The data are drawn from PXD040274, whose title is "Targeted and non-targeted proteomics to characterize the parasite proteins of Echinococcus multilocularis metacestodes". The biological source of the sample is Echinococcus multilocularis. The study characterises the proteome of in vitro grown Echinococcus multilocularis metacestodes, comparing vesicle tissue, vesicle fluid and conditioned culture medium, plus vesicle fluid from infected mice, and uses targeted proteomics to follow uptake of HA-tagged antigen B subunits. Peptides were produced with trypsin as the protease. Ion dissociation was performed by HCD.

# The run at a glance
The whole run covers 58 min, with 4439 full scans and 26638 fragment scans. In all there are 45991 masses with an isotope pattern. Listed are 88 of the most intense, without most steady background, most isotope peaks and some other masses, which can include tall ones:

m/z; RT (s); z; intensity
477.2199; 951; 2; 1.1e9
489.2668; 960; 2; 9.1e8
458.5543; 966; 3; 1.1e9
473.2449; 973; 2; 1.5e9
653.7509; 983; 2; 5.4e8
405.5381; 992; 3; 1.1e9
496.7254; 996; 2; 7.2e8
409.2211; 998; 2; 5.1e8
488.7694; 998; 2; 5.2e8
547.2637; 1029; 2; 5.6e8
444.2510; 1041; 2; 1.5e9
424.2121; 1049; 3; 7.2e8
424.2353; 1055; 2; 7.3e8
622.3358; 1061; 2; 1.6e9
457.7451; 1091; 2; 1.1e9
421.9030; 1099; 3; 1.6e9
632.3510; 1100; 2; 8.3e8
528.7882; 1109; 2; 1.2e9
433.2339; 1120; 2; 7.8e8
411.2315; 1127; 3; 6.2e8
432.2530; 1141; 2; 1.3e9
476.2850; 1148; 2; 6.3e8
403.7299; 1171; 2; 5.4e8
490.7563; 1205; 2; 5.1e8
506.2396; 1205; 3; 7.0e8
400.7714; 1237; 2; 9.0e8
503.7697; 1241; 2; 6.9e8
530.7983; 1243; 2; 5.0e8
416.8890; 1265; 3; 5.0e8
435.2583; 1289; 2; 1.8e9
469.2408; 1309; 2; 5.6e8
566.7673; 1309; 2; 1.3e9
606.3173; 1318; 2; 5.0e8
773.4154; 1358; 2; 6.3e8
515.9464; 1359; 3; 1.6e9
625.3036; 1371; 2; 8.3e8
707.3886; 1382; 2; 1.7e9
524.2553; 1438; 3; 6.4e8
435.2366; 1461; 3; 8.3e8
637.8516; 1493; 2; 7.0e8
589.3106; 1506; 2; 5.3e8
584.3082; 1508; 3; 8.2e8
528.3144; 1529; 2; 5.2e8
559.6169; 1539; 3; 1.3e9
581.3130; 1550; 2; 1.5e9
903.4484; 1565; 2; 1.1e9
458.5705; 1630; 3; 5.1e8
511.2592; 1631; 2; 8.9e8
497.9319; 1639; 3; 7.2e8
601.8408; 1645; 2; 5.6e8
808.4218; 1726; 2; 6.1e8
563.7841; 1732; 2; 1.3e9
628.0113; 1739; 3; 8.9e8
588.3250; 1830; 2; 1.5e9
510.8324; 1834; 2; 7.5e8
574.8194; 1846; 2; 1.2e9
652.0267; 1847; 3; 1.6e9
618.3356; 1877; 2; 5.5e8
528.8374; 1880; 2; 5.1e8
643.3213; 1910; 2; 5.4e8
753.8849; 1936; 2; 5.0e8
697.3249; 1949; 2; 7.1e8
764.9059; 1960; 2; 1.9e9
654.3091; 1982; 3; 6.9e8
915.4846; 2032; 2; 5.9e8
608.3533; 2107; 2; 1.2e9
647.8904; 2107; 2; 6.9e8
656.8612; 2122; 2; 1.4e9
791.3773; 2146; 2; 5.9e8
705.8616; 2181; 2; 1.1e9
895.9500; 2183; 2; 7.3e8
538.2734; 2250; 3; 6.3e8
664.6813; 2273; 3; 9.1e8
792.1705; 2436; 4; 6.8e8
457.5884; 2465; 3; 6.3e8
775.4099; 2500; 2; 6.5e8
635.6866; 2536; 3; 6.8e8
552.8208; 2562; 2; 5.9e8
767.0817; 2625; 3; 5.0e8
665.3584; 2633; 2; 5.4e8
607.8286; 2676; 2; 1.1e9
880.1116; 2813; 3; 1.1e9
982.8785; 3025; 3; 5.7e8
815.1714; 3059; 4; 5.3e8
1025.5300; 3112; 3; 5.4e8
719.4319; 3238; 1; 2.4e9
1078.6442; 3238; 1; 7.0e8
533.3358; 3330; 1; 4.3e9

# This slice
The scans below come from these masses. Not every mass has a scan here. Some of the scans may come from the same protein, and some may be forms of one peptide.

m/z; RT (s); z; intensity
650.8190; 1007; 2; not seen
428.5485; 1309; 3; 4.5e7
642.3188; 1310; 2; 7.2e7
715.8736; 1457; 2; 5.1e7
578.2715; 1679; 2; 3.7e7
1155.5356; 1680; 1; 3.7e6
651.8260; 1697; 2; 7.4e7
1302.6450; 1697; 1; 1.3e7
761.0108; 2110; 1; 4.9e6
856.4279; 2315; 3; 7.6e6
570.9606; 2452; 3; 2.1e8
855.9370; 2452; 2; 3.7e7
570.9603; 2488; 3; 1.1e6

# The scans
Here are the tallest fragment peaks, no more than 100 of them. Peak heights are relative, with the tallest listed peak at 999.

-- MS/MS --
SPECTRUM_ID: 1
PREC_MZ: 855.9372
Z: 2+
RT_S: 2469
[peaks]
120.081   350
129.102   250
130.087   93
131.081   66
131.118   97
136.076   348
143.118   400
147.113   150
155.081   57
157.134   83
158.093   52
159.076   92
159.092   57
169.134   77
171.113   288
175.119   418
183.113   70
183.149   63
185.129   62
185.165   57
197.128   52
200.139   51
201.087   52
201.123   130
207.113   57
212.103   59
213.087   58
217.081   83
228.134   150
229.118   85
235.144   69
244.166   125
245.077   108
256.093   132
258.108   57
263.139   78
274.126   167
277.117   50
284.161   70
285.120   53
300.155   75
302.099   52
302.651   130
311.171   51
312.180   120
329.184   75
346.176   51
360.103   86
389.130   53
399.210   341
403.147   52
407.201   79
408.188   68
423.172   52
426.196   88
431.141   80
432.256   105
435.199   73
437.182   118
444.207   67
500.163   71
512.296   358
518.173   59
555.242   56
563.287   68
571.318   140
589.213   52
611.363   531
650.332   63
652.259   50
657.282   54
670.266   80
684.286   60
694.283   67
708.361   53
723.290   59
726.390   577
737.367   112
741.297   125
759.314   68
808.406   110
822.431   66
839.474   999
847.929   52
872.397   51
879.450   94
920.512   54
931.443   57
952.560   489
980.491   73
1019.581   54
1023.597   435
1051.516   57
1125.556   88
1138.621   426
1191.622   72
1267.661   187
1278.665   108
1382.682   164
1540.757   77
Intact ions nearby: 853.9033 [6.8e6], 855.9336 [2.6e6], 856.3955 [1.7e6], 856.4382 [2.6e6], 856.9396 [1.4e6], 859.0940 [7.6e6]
Top candidate: GLGTDEDAIIDVLSHR, probability 0.99
Protein: Annexin (EmuJ_000244000, A0A087W210)
Explained peaks:
ion	m/z
GT-CO internal	131.081
a2	143.118
AI-CO internal	157.134
y1-NH3	158.093
GT internal	159.076
b2	171.113
y1	175.119
LS-H2O internal	183.113
AI internal	185.129
a3	200.139
LS internal	201.123
TD internal	217.081
b3	228.134
ID internal	229.118
DE internal	245.077
DAI internal	300.155
b4-H2O	311.171
y2	312.180
b4	329.184
DED internal	360.103
y3	399.210
GTDE internal	403.147
b5-H2O	426.196
DEDA internal	431.141
b5	444.207
y4	512.296
b6-H2O	555.242
y5	611.363
b7-H2O	670.266
y6	726.390
b8-H2O	741.297
b8	759.314
y7	839.474
b9	872.397
y8	952.560
y9	1023.597
y10	1138.621
y11	1267.661
y12	1382.682
y14	1540.757

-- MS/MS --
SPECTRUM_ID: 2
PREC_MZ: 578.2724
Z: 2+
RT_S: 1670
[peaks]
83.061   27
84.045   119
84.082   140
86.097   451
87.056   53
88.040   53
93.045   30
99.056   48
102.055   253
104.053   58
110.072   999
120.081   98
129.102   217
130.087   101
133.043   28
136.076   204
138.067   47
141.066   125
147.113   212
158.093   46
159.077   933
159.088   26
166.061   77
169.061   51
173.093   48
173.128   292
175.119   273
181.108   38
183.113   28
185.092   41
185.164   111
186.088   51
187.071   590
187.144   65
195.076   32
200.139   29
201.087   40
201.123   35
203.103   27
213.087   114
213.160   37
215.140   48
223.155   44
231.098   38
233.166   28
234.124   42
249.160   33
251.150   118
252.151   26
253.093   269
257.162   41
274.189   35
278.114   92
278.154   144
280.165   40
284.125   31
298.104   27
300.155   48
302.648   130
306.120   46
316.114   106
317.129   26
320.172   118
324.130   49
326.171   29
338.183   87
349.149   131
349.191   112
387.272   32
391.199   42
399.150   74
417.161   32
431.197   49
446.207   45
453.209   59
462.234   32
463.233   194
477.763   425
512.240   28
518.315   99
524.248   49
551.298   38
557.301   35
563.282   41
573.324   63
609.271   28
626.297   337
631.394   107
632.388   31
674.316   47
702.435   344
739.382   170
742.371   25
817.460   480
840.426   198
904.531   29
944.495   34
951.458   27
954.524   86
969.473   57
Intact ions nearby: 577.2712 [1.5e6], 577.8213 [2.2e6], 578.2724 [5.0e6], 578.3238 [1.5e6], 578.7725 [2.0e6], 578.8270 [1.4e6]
Top candidate: DAETLYNAMK, probability 0.99
Protein: Annexin (EmuJ_000244000, A0A087W210)
Explained peaks:
ion	m/z
Imm-E-H2O	84.045
Imm-K-NH3	84.082
Imm-L/I	86.097
Imm-N	87.056
a1	88.040
Imm-E	102.055
Imm-M	104.053
y1-H2O	129.102
y1-NH3	130.087
Imm-Y	136.076
y1	147.113
a2	159.077
b2-H2O	169.061
b2	187.071
y2	278.154
b3-H2O	298.104
b3	316.114
NAM internal	317.129
YNA internal	349.149
y3	349.191
LYN internal	391.199
b4-H2O	399.150
b4	417.161
y4-NH3	446.207
LYNA internal	462.234
y4	463.233
b5-H2O	512.240
y5-NH3	609.271
y5	626.297
y6	739.382
y7	840.426
y8-H2O	951.458
y8	969.473
Probably co-isolated: SLHDAIMIVR/2 at m/z 577.82, with y1 175.119, b2 201.123, y2 274.189, b3 338.183, y3 387.272, b4 453.209, y4 518.315, b5 524.248, y5 631.394, y6 702.435, y7 817.460, y8 954.524

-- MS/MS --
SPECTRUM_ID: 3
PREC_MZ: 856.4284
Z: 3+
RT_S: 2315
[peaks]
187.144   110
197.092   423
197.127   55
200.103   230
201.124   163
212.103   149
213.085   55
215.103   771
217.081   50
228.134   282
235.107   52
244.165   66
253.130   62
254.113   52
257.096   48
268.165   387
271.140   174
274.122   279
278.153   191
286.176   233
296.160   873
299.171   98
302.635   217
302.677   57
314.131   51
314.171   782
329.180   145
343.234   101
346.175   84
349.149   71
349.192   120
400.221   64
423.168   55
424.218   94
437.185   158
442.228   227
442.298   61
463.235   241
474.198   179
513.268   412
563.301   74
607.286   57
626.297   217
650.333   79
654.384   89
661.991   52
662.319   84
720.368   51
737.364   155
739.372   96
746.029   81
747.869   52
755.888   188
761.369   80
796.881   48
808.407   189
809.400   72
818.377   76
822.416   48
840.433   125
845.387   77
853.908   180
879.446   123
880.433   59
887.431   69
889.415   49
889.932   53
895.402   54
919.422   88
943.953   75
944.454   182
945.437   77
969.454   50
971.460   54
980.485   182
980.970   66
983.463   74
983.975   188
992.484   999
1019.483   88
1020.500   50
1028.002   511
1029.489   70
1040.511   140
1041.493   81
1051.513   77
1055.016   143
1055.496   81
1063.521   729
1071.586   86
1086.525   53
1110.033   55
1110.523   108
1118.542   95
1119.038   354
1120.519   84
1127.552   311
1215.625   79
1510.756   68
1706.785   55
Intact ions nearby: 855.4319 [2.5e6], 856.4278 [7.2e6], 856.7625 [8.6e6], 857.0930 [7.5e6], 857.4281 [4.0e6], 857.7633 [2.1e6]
Relative to scan 2, this peptide measures about 1411.73 Da heavier. Shared peaks include that scan's y2, y3, y4, y5, y6 and y7.
Top candidate: (ac)-ATVQAAPNFDARKDAETLYNAMK, probability 0.99
Protein: Annexin (EmuJ_000244000, A0A087W210)
Explained peaks:
ion	m/z
b2-H2O	197.092
QA internal	200.103
TV internal	201.124
PN internal	212.103
b2	215.103
VQ internal	228.134
QAA internal	271.140
y2	278.153
a3	286.176
b3-H2O	296.160
VQA internal	299.171
b3	314.171
TVQ internal	329.180
YNA internal	349.149
y3	349.192
TVQA internal	400.221
b4-H2O	424.218
b4	442.228
y4	463.235
PNFD internal	474.198
b5	513.268
y5	626.297
y12^2	720.368
y6	739.372
y13^2	755.888
y7-H2O	822.416
y7	840.433
y16^2	943.953
y17-H2O^2	983.463
y17-NH3^2	983.975
y17^2	992.484
y18-NH3^2	1019.483
y18^2	1028.002
y9	1040.511
y19-NH3^2	1055.016
y19^2	1063.521
b20^2	1110.033
b11-H2O	1110.523
y20-H2O^2	1118.542
y20-NH3^2	1119.038
y20^2	1127.552
y13	1510.756

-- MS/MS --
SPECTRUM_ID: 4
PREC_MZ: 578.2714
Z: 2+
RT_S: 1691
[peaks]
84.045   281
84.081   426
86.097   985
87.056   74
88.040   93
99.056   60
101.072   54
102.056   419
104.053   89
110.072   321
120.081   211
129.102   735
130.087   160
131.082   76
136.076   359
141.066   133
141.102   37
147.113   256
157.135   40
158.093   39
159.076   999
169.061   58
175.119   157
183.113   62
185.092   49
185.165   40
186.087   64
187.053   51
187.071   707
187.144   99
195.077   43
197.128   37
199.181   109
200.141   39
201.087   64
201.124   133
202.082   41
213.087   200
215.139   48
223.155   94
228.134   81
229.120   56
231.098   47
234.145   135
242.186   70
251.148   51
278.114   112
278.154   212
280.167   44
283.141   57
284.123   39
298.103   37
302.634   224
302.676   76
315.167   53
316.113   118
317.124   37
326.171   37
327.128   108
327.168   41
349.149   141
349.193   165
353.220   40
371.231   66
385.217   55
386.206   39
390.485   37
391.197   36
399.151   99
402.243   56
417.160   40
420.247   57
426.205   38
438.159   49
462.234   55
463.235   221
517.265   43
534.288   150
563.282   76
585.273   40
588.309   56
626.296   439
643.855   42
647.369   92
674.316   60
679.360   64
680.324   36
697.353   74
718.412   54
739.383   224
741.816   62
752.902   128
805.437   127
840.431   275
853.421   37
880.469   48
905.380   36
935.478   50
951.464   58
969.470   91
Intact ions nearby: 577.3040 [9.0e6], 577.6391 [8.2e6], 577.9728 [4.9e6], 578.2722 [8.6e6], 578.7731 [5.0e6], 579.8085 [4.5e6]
Same precursor as scan 2 and at about the same time. Recurring here: that scan's y1, y2, y3, y4, y5, y6, y7 and y8.
Top candidate: DAETLYNAMK, probability 0.99
Protein: Annexin (EmuJ_000244000, A0A087W210)
Explained peaks:
ion	m/z
Imm-E-H2O	84.045
Imm-K-NH3	84.081
Imm-L/I	86.097
Imm-N	87.056
a1	88.040
Imm-E	102.056
Imm-M	104.053
y1-H2O	129.102
y1-NH3	130.087
Imm-Y	136.076
y1	147.113
NA-CO internal	158.093
a2	159.076
b2-H2O	169.061
NA internal	186.087
b2	187.071
TL-CO internal	187.144
TL-H2O internal	197.128
AE internal	201.087
ET-H2O internal	213.087
TL internal	215.139
ET internal	231.098
YN internal	278.114
y2	278.154
b3-H2O	298.103
b3	316.113
YNA internal	349.149
y3	349.193
LYN internal	391.197
b4-H2O	399.151
b4	417.160
LYNA internal	462.234
y4	463.235
y5	626.296
y6	739.383
y7	840.431
y8-H2O	951.464
y8	969.470
Probably co-isolated: LKEPDNVESAINSVSK/3 at m/z 577.30, with y2 234.145, b2 242.186, b3 371.231, y4 420.247, y5 534.288, y6 647.369, b6 697.353, y7 718.412, y8 805.437

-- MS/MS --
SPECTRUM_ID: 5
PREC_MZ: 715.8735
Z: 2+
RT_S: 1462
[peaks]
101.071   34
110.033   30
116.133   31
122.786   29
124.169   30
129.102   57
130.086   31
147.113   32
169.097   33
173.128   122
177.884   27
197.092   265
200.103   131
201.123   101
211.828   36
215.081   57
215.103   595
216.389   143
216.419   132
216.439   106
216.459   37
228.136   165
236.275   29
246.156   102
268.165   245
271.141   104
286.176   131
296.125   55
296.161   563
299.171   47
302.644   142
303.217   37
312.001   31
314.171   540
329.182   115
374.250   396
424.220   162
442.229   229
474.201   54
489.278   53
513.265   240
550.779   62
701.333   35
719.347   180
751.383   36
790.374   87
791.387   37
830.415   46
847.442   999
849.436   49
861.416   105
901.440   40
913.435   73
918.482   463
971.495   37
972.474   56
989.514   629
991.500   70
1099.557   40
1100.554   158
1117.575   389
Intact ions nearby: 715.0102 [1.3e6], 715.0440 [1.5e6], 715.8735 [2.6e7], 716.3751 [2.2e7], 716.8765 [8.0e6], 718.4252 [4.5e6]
Relative to scan 3, this peptide measures about 1136.53 Da lighter. The peaks in common include scan 3's b2, b3, b4 and b5. Shifted by that mass, divided by the ion's charge: that scan's y17^2 to 424.220 (y7^2 here).
Top candidate: (ac)-ATVQAAPNFDARK, probability 0.99
Protein: Annexin (EmuJ_000244000, A0A087W210)
Explained peaks:
ion	m/z
Imm-Q	101.071
y1-H2O	129.102
y1-NH3	130.086
y1	147.113
AP internal	169.097
TV-CO internal	173.128
b2-H2O	197.092
QA internal	200.103
TV internal	201.123
b2	215.103
VQ internal	228.136
QAA internal	271.141
a3	286.176
b3-H2O	296.161
VQA internal	299.171
y2	303.217
b3	314.171
TVQ internal	329.182
y3	374.250
y7^2	424.220
b4	442.229
PNFD internal	474.201
y4	489.278
b5	513.265
y10-NH3^2	550.779
PNFDAR internal	701.333
y7-NH3	830.415
y7	847.442
y8	918.482
y9-H2O	971.495
y9	989.514
y10-H2O	1099.557
y10-NH3	1100.554
y10	1117.575

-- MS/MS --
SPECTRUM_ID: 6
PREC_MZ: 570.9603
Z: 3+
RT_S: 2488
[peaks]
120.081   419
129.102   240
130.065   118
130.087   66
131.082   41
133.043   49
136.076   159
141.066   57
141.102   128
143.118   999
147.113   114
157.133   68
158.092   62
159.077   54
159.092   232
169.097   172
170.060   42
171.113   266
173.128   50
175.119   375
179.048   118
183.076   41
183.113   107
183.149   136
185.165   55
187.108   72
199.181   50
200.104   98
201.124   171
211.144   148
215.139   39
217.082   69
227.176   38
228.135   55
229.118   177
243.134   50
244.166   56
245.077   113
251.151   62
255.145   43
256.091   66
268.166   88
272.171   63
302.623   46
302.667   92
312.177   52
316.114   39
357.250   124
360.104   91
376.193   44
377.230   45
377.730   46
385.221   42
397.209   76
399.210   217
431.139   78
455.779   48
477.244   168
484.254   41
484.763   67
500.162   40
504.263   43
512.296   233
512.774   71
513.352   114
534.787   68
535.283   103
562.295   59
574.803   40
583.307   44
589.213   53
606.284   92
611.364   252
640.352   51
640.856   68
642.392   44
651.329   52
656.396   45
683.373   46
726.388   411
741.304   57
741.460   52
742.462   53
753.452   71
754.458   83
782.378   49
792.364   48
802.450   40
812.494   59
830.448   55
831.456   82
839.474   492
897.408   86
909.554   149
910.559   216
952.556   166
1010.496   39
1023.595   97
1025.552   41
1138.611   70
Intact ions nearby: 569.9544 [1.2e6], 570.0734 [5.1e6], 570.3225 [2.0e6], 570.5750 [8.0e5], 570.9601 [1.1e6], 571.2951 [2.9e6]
The same neutral mass as scan 1, at another charge and at about the same time. Shared peaks include scan 1's y3, y4, y5, y6, y7, y8, y9 and y10.
Top candidate: GLGTDEDAIIDVLSHR, probability 0.99
Protein: Annexin (EmuJ_000244000, A0A087W210)
Explained peaks:
ion	m/z
a2	143.118
y1-NH3	158.092
b2	171.113
y1	175.119
b3	228.135
y2	312.177
EDA internal	316.114
DED internal	360.104
y3	399.210
DEDA internal	431.139
y4	512.296
y5	611.364
y6	726.388
b8-H2O	741.304
y7	839.474
y8	952.556
y9	1023.595
y10	1138.611
Probably co-isolated: RLDVAGAFHTPLMLPAVEPLK/4 at m/z 569.57, with y1 147.113, y3 357.250, b3 385.221, y6 656.396, y7 753.452, b8 830.448

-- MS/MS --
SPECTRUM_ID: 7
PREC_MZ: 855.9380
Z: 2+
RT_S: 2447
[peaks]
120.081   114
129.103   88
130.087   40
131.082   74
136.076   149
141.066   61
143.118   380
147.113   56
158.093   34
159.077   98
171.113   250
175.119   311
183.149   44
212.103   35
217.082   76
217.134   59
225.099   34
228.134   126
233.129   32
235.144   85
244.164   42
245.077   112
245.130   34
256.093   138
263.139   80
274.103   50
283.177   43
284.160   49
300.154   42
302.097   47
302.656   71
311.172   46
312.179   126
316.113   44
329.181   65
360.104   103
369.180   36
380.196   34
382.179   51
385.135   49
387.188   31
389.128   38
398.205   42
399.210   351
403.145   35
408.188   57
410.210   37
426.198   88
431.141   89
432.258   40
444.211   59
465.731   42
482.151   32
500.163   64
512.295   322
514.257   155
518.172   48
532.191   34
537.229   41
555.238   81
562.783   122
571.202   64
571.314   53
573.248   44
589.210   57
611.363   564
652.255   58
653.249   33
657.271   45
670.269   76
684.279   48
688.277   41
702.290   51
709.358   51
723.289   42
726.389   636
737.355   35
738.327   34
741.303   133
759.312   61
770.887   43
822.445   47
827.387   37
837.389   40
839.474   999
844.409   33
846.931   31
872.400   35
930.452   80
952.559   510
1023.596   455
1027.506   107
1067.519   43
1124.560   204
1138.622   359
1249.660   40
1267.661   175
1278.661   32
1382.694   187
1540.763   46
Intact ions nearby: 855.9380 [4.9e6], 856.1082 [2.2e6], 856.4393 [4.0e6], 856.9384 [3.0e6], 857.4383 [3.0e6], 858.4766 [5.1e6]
The same precursor as scan 1 and at about the same time. Recurring here: that scan's y6, y7, y8, y9, y10, y11, y12 and y14.
Top candidate: GLGTDEDAIIDVLSHR, probability 0.99
Protein: Annexin (EmuJ_000244000, A0A087W210)
Explained peaks:
ion	m/z
GT-CO internal	131.082
GT-H2O internal	141.066
a2	143.118
y1-NH3	158.093
GT internal	159.077
b2	171.113
y1	175.119
TD internal	217.082
SH internal	225.099
b3	228.134
DE internal	245.077
GTD-H2O internal	256.093
GTD internal	274.103
DAI internal	300.154
b4-H2O	311.172
y2	312.179
EDA internal	316.113
b4	329.181
DED internal	360.104
y3-NH3	382.179
LGTD internal	387.188
y3	399.210
GTDE internal	403.145
b5-H2O	426.198
DEDA internal	431.141
b5	444.211
y4	512.295
b6-H2O	555.238
b6	573.248
y5	611.363
b7-H2O	670.269
b7	688.277
y6-NH3	709.358
y6	726.389
b8-H2O	741.303
b8	759.312
y14^2	770.887
y7-NH3	822.445
y7	839.474
a9	844.409
p-H2O^2	846.931
b9	872.400
y8	952.559
y9	1023.596
y10	1138.622
y11-H2O	1249.660
y11	1267.661
y12	1382.694
y14	1540.763

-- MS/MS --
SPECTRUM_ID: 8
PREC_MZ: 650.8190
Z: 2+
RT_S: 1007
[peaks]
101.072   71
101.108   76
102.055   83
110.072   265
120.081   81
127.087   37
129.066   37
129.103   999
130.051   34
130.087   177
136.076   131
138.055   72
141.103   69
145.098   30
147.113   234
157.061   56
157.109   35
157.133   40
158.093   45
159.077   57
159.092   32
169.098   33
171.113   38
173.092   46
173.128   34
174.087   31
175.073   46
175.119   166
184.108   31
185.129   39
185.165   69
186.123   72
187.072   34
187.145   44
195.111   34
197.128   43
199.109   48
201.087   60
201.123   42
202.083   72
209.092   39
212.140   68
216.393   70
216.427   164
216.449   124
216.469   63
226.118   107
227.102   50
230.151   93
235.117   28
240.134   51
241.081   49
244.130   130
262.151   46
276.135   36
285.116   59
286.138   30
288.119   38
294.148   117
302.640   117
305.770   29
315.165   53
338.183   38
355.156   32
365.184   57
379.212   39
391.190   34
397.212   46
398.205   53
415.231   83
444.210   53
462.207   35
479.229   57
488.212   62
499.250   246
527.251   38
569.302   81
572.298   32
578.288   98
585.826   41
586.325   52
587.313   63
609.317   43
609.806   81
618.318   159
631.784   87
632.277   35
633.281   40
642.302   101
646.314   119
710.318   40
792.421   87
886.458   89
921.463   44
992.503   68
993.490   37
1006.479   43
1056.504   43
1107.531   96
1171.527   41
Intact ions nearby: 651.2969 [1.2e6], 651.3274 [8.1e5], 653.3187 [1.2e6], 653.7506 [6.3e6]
Top candidate: KDAETLYNAM(ox)K isolated at M+1, probability 0.99
Protein: Annexin (EmuJ_000244000, A0A087W210)
Explained peaks:
ion	m/z
a1	101.108
Imm-E	102.055
y1-H2O	129.103
y1-NH3	130.087
Imm-Y	136.076
y1	147.113
b2-H2O	226.118
b2-NH3	227.102
y2-CH4SO	230.151
b2	244.130
y2-H2O	276.135
y2	294.148
b3	315.165
y3	365.184
y4-CH4SO	415.231
b4	444.210
y4-NH3	462.207
y4	479.229
b5-H2O	527.251
p-CH4SO^2	618.318
y7-CH4SO	792.421
y8-CH4SO	921.463
y9-CH4SO	992.503
b9	1006.479
y9	1056.504
y10-CH4SO	1107.531
y10	1171.527

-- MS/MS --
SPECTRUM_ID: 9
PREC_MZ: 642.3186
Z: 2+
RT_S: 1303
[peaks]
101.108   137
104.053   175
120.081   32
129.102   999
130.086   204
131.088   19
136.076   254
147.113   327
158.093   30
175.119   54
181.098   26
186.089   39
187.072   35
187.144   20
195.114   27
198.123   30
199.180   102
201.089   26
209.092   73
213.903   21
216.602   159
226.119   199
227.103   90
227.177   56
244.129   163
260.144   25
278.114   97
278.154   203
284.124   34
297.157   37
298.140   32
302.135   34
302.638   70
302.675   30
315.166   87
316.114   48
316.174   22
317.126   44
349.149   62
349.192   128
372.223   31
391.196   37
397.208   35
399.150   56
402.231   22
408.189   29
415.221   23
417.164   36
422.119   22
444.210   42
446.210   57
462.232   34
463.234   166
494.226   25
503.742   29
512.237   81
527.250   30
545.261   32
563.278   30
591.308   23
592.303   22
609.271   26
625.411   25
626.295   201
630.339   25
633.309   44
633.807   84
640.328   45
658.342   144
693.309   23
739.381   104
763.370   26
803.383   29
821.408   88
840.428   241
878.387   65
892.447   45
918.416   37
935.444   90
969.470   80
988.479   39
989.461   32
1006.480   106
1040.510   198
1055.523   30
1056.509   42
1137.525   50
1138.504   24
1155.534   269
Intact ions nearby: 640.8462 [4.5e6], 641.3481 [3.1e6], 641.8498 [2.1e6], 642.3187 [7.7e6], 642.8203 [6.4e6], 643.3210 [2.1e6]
Relative to scan 2, the neutral mass is about 128.09 Da heavier. Recurring here: scan 2's y1, y2, y3, y4, y5, y6, y7 and y8. Shifted by that mass: that scan's b2 to 315.166 (b3 here), b3 to 444.210 (b4 here), b4 to 545.261 (b5 here).
Top candidate: KDAETLYNAMK, probability 0.99
Protein: Annexin (EmuJ_000244000, A0A087W210)
Explained peaks:
ion	m/z
a1	101.108
Imm-M	104.053
y1-H2O	129.102
y1-NH3	130.086
y1-NH3 iso1	131.088
Imm-Y	136.076
y1	147.113
NA-CO internal	158.093
NA internal	186.089
DA internal	187.072
AE internal	201.089
b2-H2O	226.119
b2-NH3	227.103
b2	244.129
y2-H2O	260.144
YN internal	278.114
y2	278.154
AET-H2O internal	284.124
b3-H2O	297.157
b3-NH3	298.140
AET internal	302.135
b3	315.166
DAE internal	316.114
NAM internal	317.126
YNA internal	349.149
y3	349.192
LYN internal	391.196
AETL internal	415.221
DAET internal	417.164
b4	444.210
y4-NH3	446.210
LYNA internal	462.232
y4	463.234
b9^2	503.742
b5-H2O	527.250
b5	545.261
y5-NH3	609.271
y5	626.295
p-H2O^2	633.309
p-NH3^2	633.807
b6-H2O	640.328
b6	658.342
y6	739.381
b7	821.408
y7	840.428
b8-NH3	918.416
b8	935.444
y8	969.470
b9-H2O	988.479
b9-NH3	989.461
b9	1006.480
y9	1040.510
b10	1137.525
y10-NH3	1138.504
y10	1155.534

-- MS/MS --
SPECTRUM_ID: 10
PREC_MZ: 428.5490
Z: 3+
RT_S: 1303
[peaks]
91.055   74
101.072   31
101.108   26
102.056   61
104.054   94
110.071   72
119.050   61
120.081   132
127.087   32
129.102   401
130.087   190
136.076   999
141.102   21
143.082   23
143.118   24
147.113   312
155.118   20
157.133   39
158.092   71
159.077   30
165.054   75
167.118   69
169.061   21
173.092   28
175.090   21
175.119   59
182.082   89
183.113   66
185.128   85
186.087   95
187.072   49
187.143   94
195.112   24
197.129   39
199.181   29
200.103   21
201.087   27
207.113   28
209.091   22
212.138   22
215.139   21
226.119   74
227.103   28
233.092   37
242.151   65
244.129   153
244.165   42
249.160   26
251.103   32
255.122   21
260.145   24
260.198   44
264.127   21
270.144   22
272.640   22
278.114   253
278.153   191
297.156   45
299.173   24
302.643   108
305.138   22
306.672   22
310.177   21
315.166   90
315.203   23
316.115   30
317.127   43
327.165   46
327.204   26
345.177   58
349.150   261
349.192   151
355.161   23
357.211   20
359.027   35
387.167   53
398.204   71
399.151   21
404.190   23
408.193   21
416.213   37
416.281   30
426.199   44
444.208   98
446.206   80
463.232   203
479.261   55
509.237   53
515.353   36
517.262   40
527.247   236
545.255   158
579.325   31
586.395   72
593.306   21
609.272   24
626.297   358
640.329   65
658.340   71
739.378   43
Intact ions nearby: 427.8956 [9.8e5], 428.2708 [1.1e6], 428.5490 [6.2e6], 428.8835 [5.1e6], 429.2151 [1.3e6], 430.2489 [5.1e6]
The same neutral mass as scan 9, at another charge and at about the same time. Shared peaks include that scan's b5, b6, y1, y2, y3, y4, y5 and y6.
Top candidate: KDAETLYNAMK, probability 0.99
Protein: Annexin (EmuJ_000244000, A0A087W210)
Explained peaks:
ion	m/z
a1	101.108
Imm-E	102.056
Imm-M	104.054
y1-H2O	129.102
y1-NH3	130.087
Imm-Y	136.076
y1	147.113
NA-CO internal	158.092
DA-CO internal	159.077
AE-CO internal	173.092
NA internal	186.087
DA internal	187.072
TL-CO internal	187.143
TL-H2O internal	197.129
AE internal	201.087
TL internal	215.139
b2-H2O	226.119
b2-NH3	227.103
b2	244.129
y2-H2O	260.145
b5-H2O^2	264.127
YN internal	278.114
y2	278.153
b3-H2O	297.156
y5-NH3^2	305.138
b3	315.166
DAE internal	316.115
NAM internal	317.127
YNA internal	349.150
y3	349.192
a4	416.213
b4-H2O	426.199
b4	444.208
y4-NH3	446.206
y4	463.232
a5	517.262
b5-H2O	527.247
b5	545.255
y5-NH3	609.272
y5	626.297
b6-H2O	640.329
b6	658.340
y6	739.378

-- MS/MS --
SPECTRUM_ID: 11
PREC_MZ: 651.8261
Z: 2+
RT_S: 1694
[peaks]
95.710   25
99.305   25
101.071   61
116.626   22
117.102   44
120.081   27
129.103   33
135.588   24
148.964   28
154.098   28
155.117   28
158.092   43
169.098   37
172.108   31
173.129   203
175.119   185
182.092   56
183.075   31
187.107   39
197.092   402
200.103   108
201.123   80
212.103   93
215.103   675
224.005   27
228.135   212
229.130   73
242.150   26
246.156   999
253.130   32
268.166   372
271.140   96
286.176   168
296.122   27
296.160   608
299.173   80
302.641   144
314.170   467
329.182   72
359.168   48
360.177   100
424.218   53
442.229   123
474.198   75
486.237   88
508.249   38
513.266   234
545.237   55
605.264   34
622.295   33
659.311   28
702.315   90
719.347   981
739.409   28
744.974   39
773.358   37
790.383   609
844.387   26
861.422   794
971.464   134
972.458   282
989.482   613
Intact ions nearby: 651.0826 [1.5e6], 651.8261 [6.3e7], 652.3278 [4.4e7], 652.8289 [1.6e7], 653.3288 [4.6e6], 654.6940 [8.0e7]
Compared with scan 5, the neutral mass is about 128.09 Da lighter. The peaks in common include that scan's b2, b3, b4 and b5. Shifted by that mass, divided by the ion's charge: scan 5's y2 to 175.119 (y1 here), y3 to 246.156 (y2 here), y7 to 719.347 (y6 here), y7^2 to 360.177 (y6^2 here), y8 to 790.383 (y7 here).
Top candidate: (ac)-ATVQAAPNFDAR, probability 0.99
Protein: Annexin (EmuJ_000244000, A0A087W210)
Explained peaks:
ion	m/z
Imm-Q	101.071
Imm-F	120.081
y1-NH3	158.092
AP internal	169.098
QA-CO internal	172.108
TV-CO internal	173.129
y1	175.119
a2	187.107
b2-H2O	197.092
QA internal	200.103
TV internal	201.123
PN internal	212.103
b2	215.103
VQ internal	228.135
y2-NH3	229.130
y2	246.156
QAA internal	271.140
a3	286.176
b3-H2O	296.160
VQA internal	299.173
b3	314.170
TVQ internal	329.182
y6^2	360.177
b4-H2O	424.218
b4	442.229
PNFD internal	474.198
y9-H2O^2	486.237
y4	508.249
b5	513.266
PNFDA internal	545.237
y5-NH3	605.264
y5	622.295
y6-NH3	702.315
y6	719.347
y7-NH3	773.358
y7	790.383
y8-NH3	844.387
y8	861.422
y9-H2O	971.464
y9-NH3	972.458
y9	989.482

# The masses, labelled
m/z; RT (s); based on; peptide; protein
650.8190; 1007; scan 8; KDAETLYNAM(ox)K isolated at M+1; Annexin (A0A087W210)
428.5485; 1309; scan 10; KDAETLYNAMK; Annexin (A0A087W210)
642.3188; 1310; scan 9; KDAETLYNAMK; Annexin (A0A087W210)
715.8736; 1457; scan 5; (ac)-ATVQAAPNFDARK; Annexin (A0A087W210)
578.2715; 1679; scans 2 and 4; DAETLYNAMK; Annexin (A0A087W210)
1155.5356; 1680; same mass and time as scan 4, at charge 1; DAETLYNAMK; Annexin (A0A087W210)
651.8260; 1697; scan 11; (ac)-ATVQAAPNFDAR; Annexin (A0A087W210)
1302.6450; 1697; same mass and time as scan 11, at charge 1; (ac)-ATVQAAPNFDAR; Annexin (A0A087W210)
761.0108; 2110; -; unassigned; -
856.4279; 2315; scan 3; (ac)-ATVQAAPNFDARKDAETLYNAMK; Annexin (A0A087W210)
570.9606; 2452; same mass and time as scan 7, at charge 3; GLGTDEDAIIDVLSHR; Annexin (A0A087W210)
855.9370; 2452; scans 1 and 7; GLGTDEDAIIDVLSHR; Annexin (A0A087W210)
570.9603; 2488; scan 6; GLGTDEDAIIDVLSHR; Annexin (A0A087W210)

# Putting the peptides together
- Scans 1, 2, 3, 4, 5, 6, 7, 8, 9, 10 and 11: 6 peptides of Annexin (EmuJ_000244000, A0A087W210). These scans cover residues 2-40 of its 323 residues.